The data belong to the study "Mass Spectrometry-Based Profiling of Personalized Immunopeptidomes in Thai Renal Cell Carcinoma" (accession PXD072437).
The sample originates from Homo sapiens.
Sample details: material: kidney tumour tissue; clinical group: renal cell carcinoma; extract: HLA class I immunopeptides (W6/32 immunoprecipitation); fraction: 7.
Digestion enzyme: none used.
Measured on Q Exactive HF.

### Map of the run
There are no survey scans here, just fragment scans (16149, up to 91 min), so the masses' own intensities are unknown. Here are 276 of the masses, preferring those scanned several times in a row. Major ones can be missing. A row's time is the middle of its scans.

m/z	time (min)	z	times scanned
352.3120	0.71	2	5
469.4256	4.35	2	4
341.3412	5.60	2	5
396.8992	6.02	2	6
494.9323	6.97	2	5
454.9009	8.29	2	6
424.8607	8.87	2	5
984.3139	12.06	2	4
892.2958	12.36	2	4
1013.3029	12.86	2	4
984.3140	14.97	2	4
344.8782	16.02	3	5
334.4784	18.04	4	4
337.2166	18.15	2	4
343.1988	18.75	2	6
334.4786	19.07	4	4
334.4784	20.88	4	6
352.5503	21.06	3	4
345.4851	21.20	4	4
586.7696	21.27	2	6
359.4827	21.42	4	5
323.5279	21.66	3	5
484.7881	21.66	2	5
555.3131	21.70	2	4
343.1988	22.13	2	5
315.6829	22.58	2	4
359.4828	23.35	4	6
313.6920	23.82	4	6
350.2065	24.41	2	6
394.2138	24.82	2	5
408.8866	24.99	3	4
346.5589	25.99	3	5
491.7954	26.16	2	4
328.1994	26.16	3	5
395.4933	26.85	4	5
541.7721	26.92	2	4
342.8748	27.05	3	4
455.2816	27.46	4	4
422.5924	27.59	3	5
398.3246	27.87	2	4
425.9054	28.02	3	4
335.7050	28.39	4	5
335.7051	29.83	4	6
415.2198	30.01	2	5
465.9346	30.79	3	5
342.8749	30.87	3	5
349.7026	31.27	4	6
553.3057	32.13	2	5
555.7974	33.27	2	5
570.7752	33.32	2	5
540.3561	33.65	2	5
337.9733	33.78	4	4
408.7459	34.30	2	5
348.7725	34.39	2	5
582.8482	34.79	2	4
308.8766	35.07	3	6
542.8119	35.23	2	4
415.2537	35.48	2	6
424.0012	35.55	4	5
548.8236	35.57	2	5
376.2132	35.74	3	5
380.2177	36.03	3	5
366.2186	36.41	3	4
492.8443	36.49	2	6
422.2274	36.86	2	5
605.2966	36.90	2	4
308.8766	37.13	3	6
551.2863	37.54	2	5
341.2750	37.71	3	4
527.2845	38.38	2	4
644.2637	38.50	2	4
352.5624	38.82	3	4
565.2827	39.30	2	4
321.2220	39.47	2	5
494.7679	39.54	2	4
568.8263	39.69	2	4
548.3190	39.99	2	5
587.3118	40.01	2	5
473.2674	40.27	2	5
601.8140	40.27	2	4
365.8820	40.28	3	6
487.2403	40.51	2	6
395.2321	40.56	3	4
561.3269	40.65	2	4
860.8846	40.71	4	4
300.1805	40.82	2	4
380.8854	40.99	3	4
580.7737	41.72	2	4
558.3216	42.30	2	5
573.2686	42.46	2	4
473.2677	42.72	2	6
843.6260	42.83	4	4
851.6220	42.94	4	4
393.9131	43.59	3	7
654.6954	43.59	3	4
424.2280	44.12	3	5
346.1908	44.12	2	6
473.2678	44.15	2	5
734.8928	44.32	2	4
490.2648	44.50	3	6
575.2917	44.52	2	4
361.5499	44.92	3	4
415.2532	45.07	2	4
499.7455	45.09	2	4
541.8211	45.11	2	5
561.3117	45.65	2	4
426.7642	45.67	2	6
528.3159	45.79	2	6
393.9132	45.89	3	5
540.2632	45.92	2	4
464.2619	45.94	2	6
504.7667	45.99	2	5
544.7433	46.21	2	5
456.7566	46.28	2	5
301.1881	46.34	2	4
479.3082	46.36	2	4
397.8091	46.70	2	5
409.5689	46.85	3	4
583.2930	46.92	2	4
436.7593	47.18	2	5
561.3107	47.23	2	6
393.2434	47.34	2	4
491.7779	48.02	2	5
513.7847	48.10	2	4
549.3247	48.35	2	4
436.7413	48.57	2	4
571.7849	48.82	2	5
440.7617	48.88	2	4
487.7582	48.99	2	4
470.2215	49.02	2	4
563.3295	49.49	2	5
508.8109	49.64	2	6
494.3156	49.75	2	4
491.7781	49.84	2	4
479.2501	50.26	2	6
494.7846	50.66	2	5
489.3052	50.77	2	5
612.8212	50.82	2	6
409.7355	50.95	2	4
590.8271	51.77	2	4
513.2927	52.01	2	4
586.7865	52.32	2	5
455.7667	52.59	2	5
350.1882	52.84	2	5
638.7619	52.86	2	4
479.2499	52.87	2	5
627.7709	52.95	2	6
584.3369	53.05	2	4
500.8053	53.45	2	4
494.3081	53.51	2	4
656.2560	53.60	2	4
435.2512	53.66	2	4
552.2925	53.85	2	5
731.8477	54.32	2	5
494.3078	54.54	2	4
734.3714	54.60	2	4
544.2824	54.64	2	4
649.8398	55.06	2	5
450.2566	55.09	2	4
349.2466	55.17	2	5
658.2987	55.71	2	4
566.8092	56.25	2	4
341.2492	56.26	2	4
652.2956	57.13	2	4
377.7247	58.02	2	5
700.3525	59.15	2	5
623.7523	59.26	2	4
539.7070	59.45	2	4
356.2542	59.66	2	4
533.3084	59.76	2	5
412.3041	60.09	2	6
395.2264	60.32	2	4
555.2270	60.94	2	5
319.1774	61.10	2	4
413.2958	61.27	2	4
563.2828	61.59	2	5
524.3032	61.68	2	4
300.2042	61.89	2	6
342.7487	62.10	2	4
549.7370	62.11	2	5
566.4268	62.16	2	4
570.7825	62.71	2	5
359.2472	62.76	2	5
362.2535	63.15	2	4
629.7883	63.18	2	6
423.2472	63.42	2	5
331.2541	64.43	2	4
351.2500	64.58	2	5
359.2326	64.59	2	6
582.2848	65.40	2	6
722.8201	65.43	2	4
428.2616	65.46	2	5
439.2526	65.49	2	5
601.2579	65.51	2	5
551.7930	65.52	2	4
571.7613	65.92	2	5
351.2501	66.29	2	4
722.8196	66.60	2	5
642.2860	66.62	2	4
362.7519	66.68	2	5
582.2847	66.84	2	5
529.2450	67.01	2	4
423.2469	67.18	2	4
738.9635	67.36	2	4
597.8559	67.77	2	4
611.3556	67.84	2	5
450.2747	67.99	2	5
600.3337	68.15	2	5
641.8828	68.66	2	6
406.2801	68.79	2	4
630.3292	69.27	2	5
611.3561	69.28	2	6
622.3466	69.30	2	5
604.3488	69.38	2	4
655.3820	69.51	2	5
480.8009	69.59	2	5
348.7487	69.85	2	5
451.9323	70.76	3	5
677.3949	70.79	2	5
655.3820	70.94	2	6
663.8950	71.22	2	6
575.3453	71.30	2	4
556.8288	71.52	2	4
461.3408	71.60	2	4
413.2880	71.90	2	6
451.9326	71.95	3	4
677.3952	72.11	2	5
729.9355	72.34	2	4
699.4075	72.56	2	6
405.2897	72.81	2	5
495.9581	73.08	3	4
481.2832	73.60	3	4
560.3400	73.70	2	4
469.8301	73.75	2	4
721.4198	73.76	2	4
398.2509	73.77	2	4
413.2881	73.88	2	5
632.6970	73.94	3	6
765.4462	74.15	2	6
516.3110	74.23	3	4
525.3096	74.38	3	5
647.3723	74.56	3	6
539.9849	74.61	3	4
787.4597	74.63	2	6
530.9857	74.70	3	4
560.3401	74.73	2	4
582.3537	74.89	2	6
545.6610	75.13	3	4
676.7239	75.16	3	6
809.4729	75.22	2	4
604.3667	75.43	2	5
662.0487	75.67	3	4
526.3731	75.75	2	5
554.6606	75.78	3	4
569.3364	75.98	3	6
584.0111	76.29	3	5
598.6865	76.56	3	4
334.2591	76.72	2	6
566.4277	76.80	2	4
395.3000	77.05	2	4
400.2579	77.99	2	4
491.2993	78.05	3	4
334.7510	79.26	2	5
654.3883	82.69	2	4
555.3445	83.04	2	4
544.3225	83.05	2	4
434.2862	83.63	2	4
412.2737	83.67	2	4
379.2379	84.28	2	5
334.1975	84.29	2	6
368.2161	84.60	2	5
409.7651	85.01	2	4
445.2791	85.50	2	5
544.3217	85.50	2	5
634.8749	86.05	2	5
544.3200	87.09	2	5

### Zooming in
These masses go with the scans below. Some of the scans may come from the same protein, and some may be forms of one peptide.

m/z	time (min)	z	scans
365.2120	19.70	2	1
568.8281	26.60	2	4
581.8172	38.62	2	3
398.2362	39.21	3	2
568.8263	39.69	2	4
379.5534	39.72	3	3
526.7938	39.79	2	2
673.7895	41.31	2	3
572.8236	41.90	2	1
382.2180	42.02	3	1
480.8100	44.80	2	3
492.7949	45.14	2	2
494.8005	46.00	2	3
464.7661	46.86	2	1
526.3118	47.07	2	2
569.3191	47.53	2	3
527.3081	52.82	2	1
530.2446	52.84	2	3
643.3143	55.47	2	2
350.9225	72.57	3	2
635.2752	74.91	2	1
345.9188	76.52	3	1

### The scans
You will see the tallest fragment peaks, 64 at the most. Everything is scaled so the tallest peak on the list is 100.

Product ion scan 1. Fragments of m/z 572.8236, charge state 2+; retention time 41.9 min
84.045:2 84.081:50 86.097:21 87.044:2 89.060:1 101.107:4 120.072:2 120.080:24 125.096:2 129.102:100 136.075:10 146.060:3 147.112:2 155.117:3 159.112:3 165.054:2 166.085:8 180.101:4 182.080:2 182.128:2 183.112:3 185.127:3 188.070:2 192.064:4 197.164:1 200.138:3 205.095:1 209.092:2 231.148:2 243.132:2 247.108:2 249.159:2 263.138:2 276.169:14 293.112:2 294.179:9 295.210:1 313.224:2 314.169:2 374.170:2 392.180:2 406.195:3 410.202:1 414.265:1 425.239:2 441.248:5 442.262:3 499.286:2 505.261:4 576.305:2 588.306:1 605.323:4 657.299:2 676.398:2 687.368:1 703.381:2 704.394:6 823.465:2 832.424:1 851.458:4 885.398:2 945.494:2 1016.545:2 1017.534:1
Assignment: KALEYVFKF
Confidence: secure, 99%
Peak annotations:
- 84.081: K-NH3 immonium
- 120.080: F immonium
- 86.097: L/I immonium
- 276.169: y2-H2O
- 136.075: Y immonium
- 294.179: y2
- 166.085: y1
- 704.394: b6
- 441.248: y3
- 851.458: b7
- 101.107: a1
- 605.323: b5
- 505.261: LEYV internal
- 406.195: LEY internal
- 200.138: b2
- 183.112: b2-NH3
- 442.262: b4
- 676.398: a6
- 945.494: y7
- 703.381: y5
- 314.169: ALE internal
- 1016.545: y8
- 313.224: b3
- 425.239: b4-NH3
- 823.465: a7
- 374.170: EYV-H2O internal
- 84.045: E-H2O immonium
- 182.128: b2-H2O
- 392.180: EYV internal
- 588.306: b5-NH3
- 832.424: y6
- 687.368: b6-NH3
- 295.210: b3-H2O

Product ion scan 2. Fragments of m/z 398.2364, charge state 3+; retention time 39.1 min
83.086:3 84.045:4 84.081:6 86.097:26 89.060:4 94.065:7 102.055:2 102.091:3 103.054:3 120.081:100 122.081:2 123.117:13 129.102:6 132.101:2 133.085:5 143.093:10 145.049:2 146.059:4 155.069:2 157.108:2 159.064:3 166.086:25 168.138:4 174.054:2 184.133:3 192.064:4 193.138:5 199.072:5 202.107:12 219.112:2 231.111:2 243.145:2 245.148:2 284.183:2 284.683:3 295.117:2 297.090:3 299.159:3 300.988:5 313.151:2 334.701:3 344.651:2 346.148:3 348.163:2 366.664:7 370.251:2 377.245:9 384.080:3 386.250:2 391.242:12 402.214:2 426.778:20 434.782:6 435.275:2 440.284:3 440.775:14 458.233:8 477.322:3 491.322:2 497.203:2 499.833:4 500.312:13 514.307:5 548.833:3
Assignment: RQRQVLVFF
Confidence: probable, 95%
Peak annotations:
- 120.081: F immonium
- 86.097: L/I immonium
- 166.086: y1
- 440.775: b7^2+
- 391.242: b6^2+
- 514.307: b8^2+
- 84.045: Q-NH3 immonium
- 440.284: QVLV internal
- 334.701: b5^2+
- 313.151: y2

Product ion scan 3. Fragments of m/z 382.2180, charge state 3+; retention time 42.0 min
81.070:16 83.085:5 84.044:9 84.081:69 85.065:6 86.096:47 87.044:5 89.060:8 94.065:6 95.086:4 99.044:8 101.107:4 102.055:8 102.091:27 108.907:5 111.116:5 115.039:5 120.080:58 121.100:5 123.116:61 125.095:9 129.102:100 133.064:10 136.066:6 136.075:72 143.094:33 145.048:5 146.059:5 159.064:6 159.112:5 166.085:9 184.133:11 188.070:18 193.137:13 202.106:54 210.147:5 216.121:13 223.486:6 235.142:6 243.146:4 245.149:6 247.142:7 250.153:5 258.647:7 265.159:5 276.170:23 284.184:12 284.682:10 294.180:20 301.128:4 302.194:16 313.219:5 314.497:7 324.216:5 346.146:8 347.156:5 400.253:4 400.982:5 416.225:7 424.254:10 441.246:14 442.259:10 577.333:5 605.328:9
Same neutral mass as scan 1, in a different charge state and at about the same time. The peaks in common include scan 1's b3, b4, b5, y1, y2 and y3.
Assignment: KALEYVFKF
Confidence: secure, 99%
Peak annotations:
- 136.075: Y immonium
- 84.081: K-NH3 immonium
- 120.080: F immonium
- 86.096: L/I immonium
- 276.170: y2-H2O
- 294.180: y2
- 441.246: y3
- 442.259: b4
- 424.254: b4-H2O
- 166.085: y1
- 605.328: b5
- 84.044: E-H2O immonium
- 102.055: E immonium
- 577.333: a5
- 313.219: b3
- 101.107: a1

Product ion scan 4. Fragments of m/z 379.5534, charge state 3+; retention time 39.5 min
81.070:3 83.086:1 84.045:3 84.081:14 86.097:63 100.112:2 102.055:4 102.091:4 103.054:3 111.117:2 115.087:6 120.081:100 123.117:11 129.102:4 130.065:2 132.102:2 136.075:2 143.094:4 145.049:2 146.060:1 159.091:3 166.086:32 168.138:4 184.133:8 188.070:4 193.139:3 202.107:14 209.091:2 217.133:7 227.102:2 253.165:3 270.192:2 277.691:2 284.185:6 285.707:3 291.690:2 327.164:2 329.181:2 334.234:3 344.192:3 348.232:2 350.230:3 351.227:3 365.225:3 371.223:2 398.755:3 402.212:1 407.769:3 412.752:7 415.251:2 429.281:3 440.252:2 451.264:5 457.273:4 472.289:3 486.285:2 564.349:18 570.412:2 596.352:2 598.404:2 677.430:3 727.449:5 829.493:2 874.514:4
Assignment: KVRTLEFPF
Confidence: probable, 85%
Lower-ranked matches: none of these, outside chance, 15%
Peak annotations:
- 120.081: F immonium
- 86.097: L/I immonium
- 166.086: y1
- 84.081: K-NH3 immonium
- 727.449: b6
- 102.055: E immonium
- 874.514: b7
- 84.045: E-H2O immonium
- 598.404: b5
- 486.285: b8^2+
- 570.412: a5

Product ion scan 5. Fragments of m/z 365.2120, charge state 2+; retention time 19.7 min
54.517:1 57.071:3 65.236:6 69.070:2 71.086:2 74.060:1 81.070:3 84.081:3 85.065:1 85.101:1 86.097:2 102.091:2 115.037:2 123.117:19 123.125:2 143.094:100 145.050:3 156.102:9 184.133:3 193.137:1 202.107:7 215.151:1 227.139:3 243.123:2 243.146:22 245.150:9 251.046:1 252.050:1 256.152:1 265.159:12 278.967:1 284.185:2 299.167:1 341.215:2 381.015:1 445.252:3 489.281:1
Assignment: no reliable match

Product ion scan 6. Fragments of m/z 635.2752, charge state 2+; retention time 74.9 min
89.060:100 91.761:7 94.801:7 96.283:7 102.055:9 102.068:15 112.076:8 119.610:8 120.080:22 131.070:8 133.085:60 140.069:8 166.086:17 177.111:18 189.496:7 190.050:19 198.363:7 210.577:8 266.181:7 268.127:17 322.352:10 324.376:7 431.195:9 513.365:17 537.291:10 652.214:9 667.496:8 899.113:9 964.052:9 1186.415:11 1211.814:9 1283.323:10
Assignment: (ac)-PQYQTWEEF
Confidence: probable, 95%
Peak annotations:
- 120.080: F immonium
- 166.086: y1
- 268.127: b2
- 102.055: E immonium
- 431.195: b3
- 112.076: a1
- 140.069: b1

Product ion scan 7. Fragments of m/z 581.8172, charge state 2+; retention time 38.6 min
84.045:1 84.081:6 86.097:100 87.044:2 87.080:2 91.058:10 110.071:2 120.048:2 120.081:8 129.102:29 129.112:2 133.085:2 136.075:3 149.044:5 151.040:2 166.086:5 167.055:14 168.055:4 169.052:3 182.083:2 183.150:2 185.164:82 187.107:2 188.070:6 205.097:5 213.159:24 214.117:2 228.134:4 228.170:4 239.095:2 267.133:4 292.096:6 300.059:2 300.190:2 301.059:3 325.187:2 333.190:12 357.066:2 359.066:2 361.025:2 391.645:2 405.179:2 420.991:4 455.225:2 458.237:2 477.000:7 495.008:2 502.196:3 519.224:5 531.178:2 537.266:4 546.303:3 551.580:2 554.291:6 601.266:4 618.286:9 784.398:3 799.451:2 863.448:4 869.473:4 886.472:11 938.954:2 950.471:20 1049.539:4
Assignment: IVSGM(ox)LNVKW
Confidence: secure, 99%
Peak annotations:
- 86.097: L/I immonium
- 185.164: a2
- 213.159: b2
- 950.471: y8
- 333.190: y2
- 886.472: y8-CH4SO
- 84.081: K-NH3 immonium
- 292.096: SGM(ox) internal
- 205.097: y1
- 228.170: VK internal
- 1049.539: y9
- 228.134: LN internal
- 863.448: y7
- 546.303: y4
- 214.117: NV internal
- 300.190: b3
- 405.179: SGM(ox)L internal
- 187.107: VS internal

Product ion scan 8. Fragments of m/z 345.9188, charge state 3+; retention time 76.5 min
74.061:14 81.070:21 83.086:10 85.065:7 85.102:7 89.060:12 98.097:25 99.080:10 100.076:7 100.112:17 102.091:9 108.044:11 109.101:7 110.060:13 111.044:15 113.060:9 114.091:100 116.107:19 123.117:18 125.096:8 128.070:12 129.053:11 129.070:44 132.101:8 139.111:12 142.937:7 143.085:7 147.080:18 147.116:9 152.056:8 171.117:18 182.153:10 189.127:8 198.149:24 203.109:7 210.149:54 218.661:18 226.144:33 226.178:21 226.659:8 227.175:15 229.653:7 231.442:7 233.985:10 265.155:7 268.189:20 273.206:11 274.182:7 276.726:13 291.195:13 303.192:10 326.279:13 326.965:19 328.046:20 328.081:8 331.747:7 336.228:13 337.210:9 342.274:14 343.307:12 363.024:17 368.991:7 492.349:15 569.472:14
Assignment: LLILRAIPK-(amid)
Confidence: uncertain, 45%
Lower-ranked matches: none of these, uncertain, 55%
Peak annotations:
- 227.175: b2

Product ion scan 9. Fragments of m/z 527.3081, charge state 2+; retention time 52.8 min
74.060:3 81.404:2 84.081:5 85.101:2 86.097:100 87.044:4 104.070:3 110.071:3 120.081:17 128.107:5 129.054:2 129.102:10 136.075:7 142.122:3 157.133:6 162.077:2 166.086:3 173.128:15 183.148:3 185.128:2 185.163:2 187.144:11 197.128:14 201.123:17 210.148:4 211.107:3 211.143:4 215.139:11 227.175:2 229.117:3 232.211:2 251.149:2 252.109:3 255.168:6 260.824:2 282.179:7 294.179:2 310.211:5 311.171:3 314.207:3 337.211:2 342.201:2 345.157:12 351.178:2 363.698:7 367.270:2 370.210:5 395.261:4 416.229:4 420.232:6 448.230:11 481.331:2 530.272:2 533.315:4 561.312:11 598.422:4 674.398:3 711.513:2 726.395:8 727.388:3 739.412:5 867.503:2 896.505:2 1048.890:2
Assignment: LTLPVNHIF
Confidence: secure, 98%
Peak annotations:
- 86.097: L/I immonium
- 120.081: F immonium
- 197.128: b2-H2O
- 187.144: a2
- 561.312: PVNHI internal
- 215.139: b2
- 448.230: PVNH internal
- 726.395: y6
- 363.698: y6^2+
- 310.211: b3-H2O
- 211.143: LP internal
- 416.229: y3
- 183.148: LP-CO internal
- 110.071: H immonium
- 166.086: y1
- 74.060: T immonium
- 252.109: NH internal
- 311.171: PVN internal
- 530.272: y4
- 251.149: HI internal
- 351.178: VNH internal

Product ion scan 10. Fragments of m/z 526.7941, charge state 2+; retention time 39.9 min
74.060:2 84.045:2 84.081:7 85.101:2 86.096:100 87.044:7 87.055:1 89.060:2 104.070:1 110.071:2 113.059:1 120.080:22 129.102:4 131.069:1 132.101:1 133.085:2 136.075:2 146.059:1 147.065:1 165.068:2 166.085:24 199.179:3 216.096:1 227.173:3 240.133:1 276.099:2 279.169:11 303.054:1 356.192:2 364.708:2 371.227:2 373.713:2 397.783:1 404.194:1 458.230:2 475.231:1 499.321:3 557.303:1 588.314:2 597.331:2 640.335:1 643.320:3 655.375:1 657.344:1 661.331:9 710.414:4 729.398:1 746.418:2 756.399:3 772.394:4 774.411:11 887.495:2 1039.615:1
Assignment: M(ox)QKASVLLF
Confidence: secure, 98%
Peak annotations:
- 86.096: L/I immonium
- 166.085: y1
- 120.080: F immonium
- 774.411: b7
- 279.169: y2
- 661.331: b6
- 84.081: K-NH3 immonium
- 710.414: b7-CH4SO
- 199.179: LL-CO internal
- 227.173: LL internal
- 756.399: b7-H2O
- 643.320: b6-H2O
- 276.099: b2
- 84.045: Q-NH3 immonium
- 371.227: ASVL internal
- 746.418: a7
- 597.331: b6-CH4SO
- 887.495: b8
- 475.231: b4
- 404.194: b3

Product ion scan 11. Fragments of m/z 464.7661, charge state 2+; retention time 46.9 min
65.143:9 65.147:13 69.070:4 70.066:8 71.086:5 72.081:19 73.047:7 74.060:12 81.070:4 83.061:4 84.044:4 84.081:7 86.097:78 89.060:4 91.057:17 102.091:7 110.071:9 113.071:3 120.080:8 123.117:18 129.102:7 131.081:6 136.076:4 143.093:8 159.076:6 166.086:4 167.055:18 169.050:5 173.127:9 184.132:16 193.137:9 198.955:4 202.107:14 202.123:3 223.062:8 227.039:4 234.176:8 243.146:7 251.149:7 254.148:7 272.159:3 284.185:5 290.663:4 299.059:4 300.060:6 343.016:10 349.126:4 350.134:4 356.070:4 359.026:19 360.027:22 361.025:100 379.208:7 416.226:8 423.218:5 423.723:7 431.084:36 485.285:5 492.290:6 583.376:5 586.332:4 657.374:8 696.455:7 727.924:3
Assignment: ASLAAVHLF
Confidence: probable, 95%
Peak annotations:
- 86.097: L/I immonium
- 72.081: V immonium
- 110.071: H immonium
- 120.080: F immonium
- 416.226: y3
- 657.374: y6
- 254.148: b3-H2O
- 379.208: AAVH internal
- 159.076: b2
- 131.081: a2
- 586.332: y5
- 166.086: y1
- 272.159: b3

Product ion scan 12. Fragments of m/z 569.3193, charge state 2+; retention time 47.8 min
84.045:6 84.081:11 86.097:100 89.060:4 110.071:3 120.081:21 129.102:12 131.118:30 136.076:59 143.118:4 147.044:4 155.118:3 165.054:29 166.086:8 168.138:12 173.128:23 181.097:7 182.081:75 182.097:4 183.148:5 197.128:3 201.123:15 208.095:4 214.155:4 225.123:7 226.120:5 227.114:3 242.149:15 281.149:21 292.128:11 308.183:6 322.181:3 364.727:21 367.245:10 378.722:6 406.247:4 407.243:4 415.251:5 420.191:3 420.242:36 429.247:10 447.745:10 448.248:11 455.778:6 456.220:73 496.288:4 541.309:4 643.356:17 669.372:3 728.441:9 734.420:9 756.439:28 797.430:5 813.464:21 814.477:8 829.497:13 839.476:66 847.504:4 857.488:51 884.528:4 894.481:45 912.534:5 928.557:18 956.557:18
Assignment: PLREFLTVY
Confidence: secure, 99%
Peak annotations:
- 86.097: L/I immonium
- 182.081: y1
- 839.476: b7-H2O
- 136.076: Y immonium
- 857.488: b7
- 420.242: b7-H2O^2+
- 756.439: b6
- 173.128: TV-CO internal
- 281.149: y2
- 120.081: F immonium
- 928.557: a8
- 956.557: b8
- 643.356: b5
- 201.123: TV internal
- 829.497: a7
- 429.247: b7^2+
- 367.245: b3
- 728.441: a6
- 84.045: E-H2O immonium
- 378.722: b6^2+
- 183.148: a2
- 496.288: b4
- 322.181: b5^2+

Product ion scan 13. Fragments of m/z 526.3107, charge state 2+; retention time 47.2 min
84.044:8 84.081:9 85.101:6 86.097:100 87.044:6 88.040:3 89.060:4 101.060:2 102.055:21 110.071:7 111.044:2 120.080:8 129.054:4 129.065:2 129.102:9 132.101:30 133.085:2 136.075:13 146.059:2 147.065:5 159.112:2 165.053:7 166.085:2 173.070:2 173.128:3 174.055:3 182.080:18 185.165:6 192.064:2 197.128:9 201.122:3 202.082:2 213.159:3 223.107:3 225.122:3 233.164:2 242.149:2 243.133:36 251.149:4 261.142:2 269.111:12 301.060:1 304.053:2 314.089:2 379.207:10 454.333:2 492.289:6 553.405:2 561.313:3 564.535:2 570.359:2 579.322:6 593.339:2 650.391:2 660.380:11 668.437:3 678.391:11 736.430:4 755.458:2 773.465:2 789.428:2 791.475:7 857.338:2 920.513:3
Assignment: LQHLSVLEL
Confidence: secure, 99%
Peak annotations:
- 86.097: L/I immonium
- 243.133: y2-H2O
- 132.101: y1
- 102.055: E immonium
- 678.391: b6
- 660.380: b6-H2O
- 379.207: b3
- 84.044: E-H2O immonium
- 791.475: b7
- 110.071: H immonium
- 185.165: VL-CO internal
- 492.289: b4
- 579.322: b5
- 251.149: HL internal
- 213.159: VL internal
- 201.122: LS internal
- 561.313: b5-H2O
- 173.128: LS-CO internal
- 920.513: b8
- 225.122: b2-NH3
- 261.142: y2
- 650.391: a6
- 773.465: b7-H2O
- 242.149: b2

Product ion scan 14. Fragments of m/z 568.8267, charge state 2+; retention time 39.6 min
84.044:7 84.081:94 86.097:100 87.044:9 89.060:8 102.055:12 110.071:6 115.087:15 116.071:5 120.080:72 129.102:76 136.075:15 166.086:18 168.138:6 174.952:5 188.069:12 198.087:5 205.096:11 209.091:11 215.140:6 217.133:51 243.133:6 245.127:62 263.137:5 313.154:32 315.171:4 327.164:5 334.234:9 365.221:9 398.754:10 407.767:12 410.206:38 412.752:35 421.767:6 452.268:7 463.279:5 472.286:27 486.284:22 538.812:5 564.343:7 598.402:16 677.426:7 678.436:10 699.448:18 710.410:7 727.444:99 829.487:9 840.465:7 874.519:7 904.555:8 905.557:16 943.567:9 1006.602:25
Assignment: RSKLIEPFF
Confidence: favoured, 65%
Lower-ranked matches: KVRTLEFPF, outside chance, 15%; none of these, outside chance, 20%
More than one peptide fits the precursor and some of the fragments.
Peak annotations for the first candidate:
- 86.097: L/I immonium
- 727.444: b6
- 84.081: K-NH3 immonium
- 120.080: F immonium
- 245.127: PF internal
- 217.133: PF-CO internal
- 410.206: y3
- 412.752: b7^2+
- 313.154: y2
- 486.284: b8^2+
- 166.086: y1
- 699.448: a6
- 598.402: b5
- 102.055: E immonium
- 84.044: E-H2O immonium
- 215.140: IE-CO internal
- 243.133: IE internal

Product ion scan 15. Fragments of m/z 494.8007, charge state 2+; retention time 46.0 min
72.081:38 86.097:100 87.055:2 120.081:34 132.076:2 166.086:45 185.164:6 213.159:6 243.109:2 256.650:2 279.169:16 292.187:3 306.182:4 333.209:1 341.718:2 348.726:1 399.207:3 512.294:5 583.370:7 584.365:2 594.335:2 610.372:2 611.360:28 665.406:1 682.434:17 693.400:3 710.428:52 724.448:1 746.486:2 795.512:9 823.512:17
Assignment: NQRLVVLF
Confidence: secure, 99%
Peak annotations:
- 86.097: L/I immonium
- 710.428: b6
- 166.086: y1
- 72.081: V immonium
- 120.081: F immonium
- 611.360: b5
- 682.434: a6
- 823.512: b7
- 279.169: y2
- 795.512: a7
- 185.164: LV-CO internal
- 213.159: LV internal
- 512.294: b4
- 306.182: b5^2+
- 399.207: b3
- 693.400: b6-NH3
- 256.650: b4^2+
- 746.486: y6
- 87.055: a1
- 594.335: b5-NH3
- 243.109: b2

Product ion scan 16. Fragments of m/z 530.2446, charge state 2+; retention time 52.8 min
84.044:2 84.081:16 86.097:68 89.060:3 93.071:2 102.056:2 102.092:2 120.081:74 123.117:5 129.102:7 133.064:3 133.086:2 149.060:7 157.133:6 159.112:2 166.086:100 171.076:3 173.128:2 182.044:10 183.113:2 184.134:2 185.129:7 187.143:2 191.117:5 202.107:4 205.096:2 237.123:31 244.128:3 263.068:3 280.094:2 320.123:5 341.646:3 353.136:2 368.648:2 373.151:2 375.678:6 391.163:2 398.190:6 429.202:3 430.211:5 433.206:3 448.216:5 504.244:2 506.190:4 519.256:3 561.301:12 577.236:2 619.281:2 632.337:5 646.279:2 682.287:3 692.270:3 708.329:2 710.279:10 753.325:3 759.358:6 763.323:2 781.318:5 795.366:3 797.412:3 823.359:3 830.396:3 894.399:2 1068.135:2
Assignment: DM(ox)KDGFLAF
Confidence: secure, 99%
Peak annotations:
- 166.086: y1
- 120.081: F immonium
- 86.097: L/I immonium
- 237.123: y2
- 84.081: K-NH3 immonium
- 710.279: b6
- 185.129: LA internal
- 157.133: LA-CO internal
- 448.216: KDGF internal
- 320.123: DGF internal
- 506.190: b4
- 823.359: b7
- 797.412: y7
- 244.128: KD internal
- 263.068: b2
- 795.366: a7
- 682.287: a6
- 433.206: DGFL internal
- 830.396: b8-CH4SO
- 692.270: b6-H2O
- 646.279: b6-CH4SO
- 894.399: b8
- 391.163: b3
- 373.151: b3-H2O
- 205.096: GF internal

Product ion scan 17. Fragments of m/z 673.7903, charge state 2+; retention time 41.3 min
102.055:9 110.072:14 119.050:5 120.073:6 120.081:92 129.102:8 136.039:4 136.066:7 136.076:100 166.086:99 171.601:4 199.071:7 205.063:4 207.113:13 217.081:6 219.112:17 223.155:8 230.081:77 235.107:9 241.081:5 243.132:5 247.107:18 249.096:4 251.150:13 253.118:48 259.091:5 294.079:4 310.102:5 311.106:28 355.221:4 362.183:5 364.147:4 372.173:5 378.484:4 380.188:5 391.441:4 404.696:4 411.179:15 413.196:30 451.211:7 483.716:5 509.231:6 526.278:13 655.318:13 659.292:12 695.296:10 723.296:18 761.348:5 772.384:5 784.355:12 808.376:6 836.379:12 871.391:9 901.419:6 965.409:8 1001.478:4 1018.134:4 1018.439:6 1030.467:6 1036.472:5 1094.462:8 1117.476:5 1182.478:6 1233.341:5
Assignment: YM(ox)FQHIEESF
Confidence: secure, 99%
Peak annotations:
- 136.076: Y immonium
- 166.086: y1
- 120.081: F immonium
- 253.118: y2
- 413.196: FQH internal
- 311.106: b2
- 723.296: b5
- 247.107: b2-CH4SO
- 110.072: H immonium
- 526.278: FQHI internal
- 251.150: HI internal
- 659.292: b5-CH4SO
- 836.379: b6
- 695.296: a5
- 235.107: y2-H2O
- 102.055: E immonium
- 871.391: y7-H2O
- 1094.462: b8
- 965.409: b7
- 223.155: HI-CO internal
- 199.071: ES-H2O internal
- 217.081: ES internal
- 1030.467: b8-CH4SO
- 509.231: HIEE internal
- 901.419: b7-CH4SO
- 808.376: a6
- 761.348: y6
- 243.132: IE internal
- 1036.472: y8
- 241.081: EE-H2O internal
- 372.173: y6-H2O^2+
- 259.091: EE internal
- 364.147: y3-H2O

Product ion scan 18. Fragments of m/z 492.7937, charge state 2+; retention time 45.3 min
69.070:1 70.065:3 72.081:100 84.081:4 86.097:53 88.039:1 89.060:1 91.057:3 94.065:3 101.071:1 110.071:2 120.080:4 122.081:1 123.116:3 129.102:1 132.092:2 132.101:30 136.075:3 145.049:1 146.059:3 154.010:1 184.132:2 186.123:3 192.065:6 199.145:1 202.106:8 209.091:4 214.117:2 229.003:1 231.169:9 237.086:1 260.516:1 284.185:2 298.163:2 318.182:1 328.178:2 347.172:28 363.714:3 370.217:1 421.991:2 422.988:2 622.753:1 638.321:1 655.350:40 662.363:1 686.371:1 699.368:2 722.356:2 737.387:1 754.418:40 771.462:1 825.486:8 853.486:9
Assignment: NVRIGDVVL
Confidence: probable, 95%
Peak annotations:
- 72.081: V immonium
- 86.097: L/I immonium
- 754.418: b7
- 655.350: b6
- 132.101: y1
- 853.486: b8
- 231.169: y2
- 825.486: a8
- 186.123: a2
- 328.178: b6^2+
- 214.117: b2
- 771.462: y7
- 370.217: b3
- 88.039: D immonium
- 199.145: VV internal
- 737.387: b7-NH3
- 638.321: b6-NH3

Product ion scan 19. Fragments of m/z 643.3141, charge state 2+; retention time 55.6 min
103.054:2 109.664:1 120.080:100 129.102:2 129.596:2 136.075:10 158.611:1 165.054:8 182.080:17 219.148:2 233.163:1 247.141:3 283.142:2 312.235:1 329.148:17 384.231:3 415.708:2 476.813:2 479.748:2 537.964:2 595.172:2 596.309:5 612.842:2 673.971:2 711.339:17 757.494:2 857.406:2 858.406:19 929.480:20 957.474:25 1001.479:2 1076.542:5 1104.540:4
Assignment: NLRPDDFVFY
Confidence: secure, 99%
Peak annotations:
- 120.080: F immonium
- 957.474: b8
- 929.480: a8
- 858.406: b7
- 329.148: y2
- 711.339: b6
- 182.080: y1
- 136.075: Y immonium
- 596.309: b5
- 1076.542: a9
- 1104.540: b9
- 247.141: FV internal
- 384.231: b3
- 219.148: FV-CO internal

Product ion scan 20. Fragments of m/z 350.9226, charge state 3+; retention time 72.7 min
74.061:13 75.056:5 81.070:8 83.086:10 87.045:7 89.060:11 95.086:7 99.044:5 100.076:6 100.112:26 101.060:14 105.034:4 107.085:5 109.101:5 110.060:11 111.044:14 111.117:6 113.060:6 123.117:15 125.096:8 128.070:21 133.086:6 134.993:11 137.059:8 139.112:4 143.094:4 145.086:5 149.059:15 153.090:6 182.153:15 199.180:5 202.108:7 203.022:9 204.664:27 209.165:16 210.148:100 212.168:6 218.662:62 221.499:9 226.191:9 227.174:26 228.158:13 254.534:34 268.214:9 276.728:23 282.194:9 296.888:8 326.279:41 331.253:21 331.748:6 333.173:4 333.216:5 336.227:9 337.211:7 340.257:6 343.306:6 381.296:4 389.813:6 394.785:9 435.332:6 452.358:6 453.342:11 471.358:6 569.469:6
Assignment: no confident match

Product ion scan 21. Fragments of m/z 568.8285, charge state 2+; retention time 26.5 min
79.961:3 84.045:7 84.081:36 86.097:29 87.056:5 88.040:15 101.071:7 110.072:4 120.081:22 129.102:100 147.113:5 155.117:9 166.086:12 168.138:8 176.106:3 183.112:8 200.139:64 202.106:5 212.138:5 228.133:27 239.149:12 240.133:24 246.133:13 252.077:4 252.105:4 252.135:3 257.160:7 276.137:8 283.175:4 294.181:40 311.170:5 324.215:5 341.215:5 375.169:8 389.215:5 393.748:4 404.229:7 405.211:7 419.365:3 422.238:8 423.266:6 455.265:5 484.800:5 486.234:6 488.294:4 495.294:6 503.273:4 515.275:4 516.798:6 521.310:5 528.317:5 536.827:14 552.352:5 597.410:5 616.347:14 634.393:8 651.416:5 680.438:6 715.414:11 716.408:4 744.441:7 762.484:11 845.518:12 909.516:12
Assignment: NLM(ox)KLVQKF
Confidence: secure, 99%
Peak annotations:
- 200.139: a2
- 294.181: y2
- 84.081: K-NH3 immonium
- 86.097: L/I immonium
- 228.133: b2
- 120.081: F immonium
- 616.347: b5
- 536.827: precursor-CH4SO^2+
- 909.516: y7
- 166.086: y1
- 845.518: y7-CH4SO
- 762.484: y6
- 715.414: b6
- 375.169: b3
- 276.137: M(ox)K internal
- 634.393: y5
- 422.238: y3
- 404.229: y3-H2O
- 257.160: QK internal
- 101.071: Q immonium
- 405.211: y3-NH3
- 84.045: Q-NH3 immonium
- 423.266: y7-CH4SO^2+
- 486.234: b4-NH3
- 552.352: b5-CH4SO
- 87.056: a1
- 651.416: b6-CH4SO
- 341.215: LVQ internal
- 521.310: y4
- 455.265: y7^2+
- 311.170: b3-CH4SO
- 252.135: b4^2+

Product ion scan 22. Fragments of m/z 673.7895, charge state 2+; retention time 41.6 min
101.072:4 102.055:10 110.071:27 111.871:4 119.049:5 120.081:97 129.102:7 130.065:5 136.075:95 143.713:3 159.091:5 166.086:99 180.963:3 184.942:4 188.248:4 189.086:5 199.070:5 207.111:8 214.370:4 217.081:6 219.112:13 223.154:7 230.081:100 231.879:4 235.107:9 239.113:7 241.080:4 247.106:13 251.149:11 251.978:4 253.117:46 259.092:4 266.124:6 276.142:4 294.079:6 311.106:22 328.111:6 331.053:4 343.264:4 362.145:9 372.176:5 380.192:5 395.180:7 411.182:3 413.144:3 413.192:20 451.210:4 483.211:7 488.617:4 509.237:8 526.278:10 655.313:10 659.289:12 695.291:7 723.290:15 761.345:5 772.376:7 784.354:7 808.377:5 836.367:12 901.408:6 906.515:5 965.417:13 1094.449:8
The same precursor as scan 17 and at about the same time. The peaks in common include that scan's b2, b5, b6, b7, b8, y1, y2 and y6.
Assignment: YM(ox)FQHIEESF
Confidence: secure, 99%
Peak annotations:
- 166.086: y1
- 120.081: F immonium
- 136.075: Y immonium
- 253.117: y2
- 110.071: H immonium
- 311.106: b2
- 413.192: FQH internal
- 723.290: b5
- 965.417: b7
- 247.106: b2-CH4SO
- 659.289: b5-CH4SO
- 836.367: b6
- 251.149: HI internal
- 526.278: FQHI internal
- 102.055: E immonium
- 235.107: y2-H2O
- 362.145: b5^2+
- 1094.449: b8
- 509.237: HIEE internal
- 695.291: a5
- 772.376: b6-CH4SO
- 223.154: HI-CO internal
- 483.211: b7^2+
- 266.124: QH internal
- 217.081: ES internal
- 380.192: HIE internal
- 372.176: IEE internal
- 808.377: a6
- 761.345: y6
- 189.086: ES-CO internal
- 199.070: ES-H2O internal
- 259.092: EE internal
- 101.072: Q immonium
- 241.080: EE-H2O internal

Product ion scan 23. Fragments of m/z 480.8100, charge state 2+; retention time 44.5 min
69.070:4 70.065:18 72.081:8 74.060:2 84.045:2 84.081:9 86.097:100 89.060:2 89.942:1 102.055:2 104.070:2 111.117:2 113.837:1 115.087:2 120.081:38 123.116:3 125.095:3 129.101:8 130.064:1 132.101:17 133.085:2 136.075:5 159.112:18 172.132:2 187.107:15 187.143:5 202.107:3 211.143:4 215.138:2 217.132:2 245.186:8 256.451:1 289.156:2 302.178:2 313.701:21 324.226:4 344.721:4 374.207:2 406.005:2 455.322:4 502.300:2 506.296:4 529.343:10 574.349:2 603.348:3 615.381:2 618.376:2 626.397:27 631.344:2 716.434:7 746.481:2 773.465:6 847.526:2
Assignment: LTKYPLLL
Confidence: outside chance, 35%
Lower-ranked matches: ITKYPLLL, outside chance, 30%; ITKYPLLI, outside chance, 30%
The I/L forms fit the peaks equally well.
Peak annotations for the first candidate:
- 86.097: L/I immonium
- 70.065: P immonium
- 132.101: y1
- 84.081: K-NH3 immonium
- 245.186: y2
- 716.434: b6
- 136.075: Y immonium
- 187.143: a2
- 455.322: y4
- 506.296: b4
- 324.226: PLL internal
- 211.143: PL internal
- 603.348: b5
- 374.207: YPL internal
- 502.300: KYPL internal
- 215.138: b2
- 847.526: y7
- 74.060: T immonium
- 302.178: b5^2+
- 746.481: y6

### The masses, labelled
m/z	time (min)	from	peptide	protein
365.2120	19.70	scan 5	unlabelled	-
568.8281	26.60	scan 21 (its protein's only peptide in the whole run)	NLM(ox)KLVQKF	PPP2R1B (rests on one peptide)
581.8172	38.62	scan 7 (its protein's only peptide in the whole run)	IVSGM(ox)LNVKW	SSR2 (rests on one peptide)
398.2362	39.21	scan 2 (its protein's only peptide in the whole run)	RQRQVLVFF	PCDHB16 (rests on one peptide)
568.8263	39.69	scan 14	RSKLIEPFF (uncertain)	-
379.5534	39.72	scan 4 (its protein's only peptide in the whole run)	KVRTLEFPF	SMCHD1 (rests on one peptide)
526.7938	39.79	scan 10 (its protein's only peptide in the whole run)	M(ox)QKASVLLF	PIGO (rests on one peptide)
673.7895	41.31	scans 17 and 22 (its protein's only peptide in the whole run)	YM(ox)FQHIEESF	SMARCA2 (or a close relative) (rests on one peptide)
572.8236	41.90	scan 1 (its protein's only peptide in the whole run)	KALEYVFKF	DOCK2 (rests on one peptide)
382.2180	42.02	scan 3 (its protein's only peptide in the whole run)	KALEYVFKF	DOCK2 (rests on one peptide)
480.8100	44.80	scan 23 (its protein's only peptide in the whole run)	LTKYPLLL (I or L uncertain)	ARHGEF12 (or a close relative) (rests on one peptide)
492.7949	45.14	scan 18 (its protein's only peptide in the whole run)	NVRIGDVVL	PDLIM5 (rests on one peptide)
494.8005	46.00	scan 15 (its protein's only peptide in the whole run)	NQRLVVLF	MED12 (rests on one peptide)
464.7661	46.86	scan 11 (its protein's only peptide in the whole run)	ASLAAVHLF	VPS51 (rests on one peptide)
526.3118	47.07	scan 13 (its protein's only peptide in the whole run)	LQHLSVLEL	NUP160 (rests on one peptide)
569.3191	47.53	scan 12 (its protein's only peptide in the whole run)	PLREFLTVY	EXOC4 (rests on one peptide)
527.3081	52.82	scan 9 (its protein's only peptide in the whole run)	LTLPVNHIF	RIF1 (rests on one peptide)
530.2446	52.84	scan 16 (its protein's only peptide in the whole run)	DM(ox)KDGFLAF	TRAPPC1 (rests on one peptide)
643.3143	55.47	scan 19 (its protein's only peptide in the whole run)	NLRPDDFVFY	LAMA5 (rests on one peptide)
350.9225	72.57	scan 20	unlabelled	-
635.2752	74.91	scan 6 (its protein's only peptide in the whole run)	(ac)-PQYQTWEEF	SRP9 (rests on one peptide)
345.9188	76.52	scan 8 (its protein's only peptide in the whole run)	LLILRAIPK-(amid) (only a guess)	LAMA1, if the peptide is right (rests on one peptide)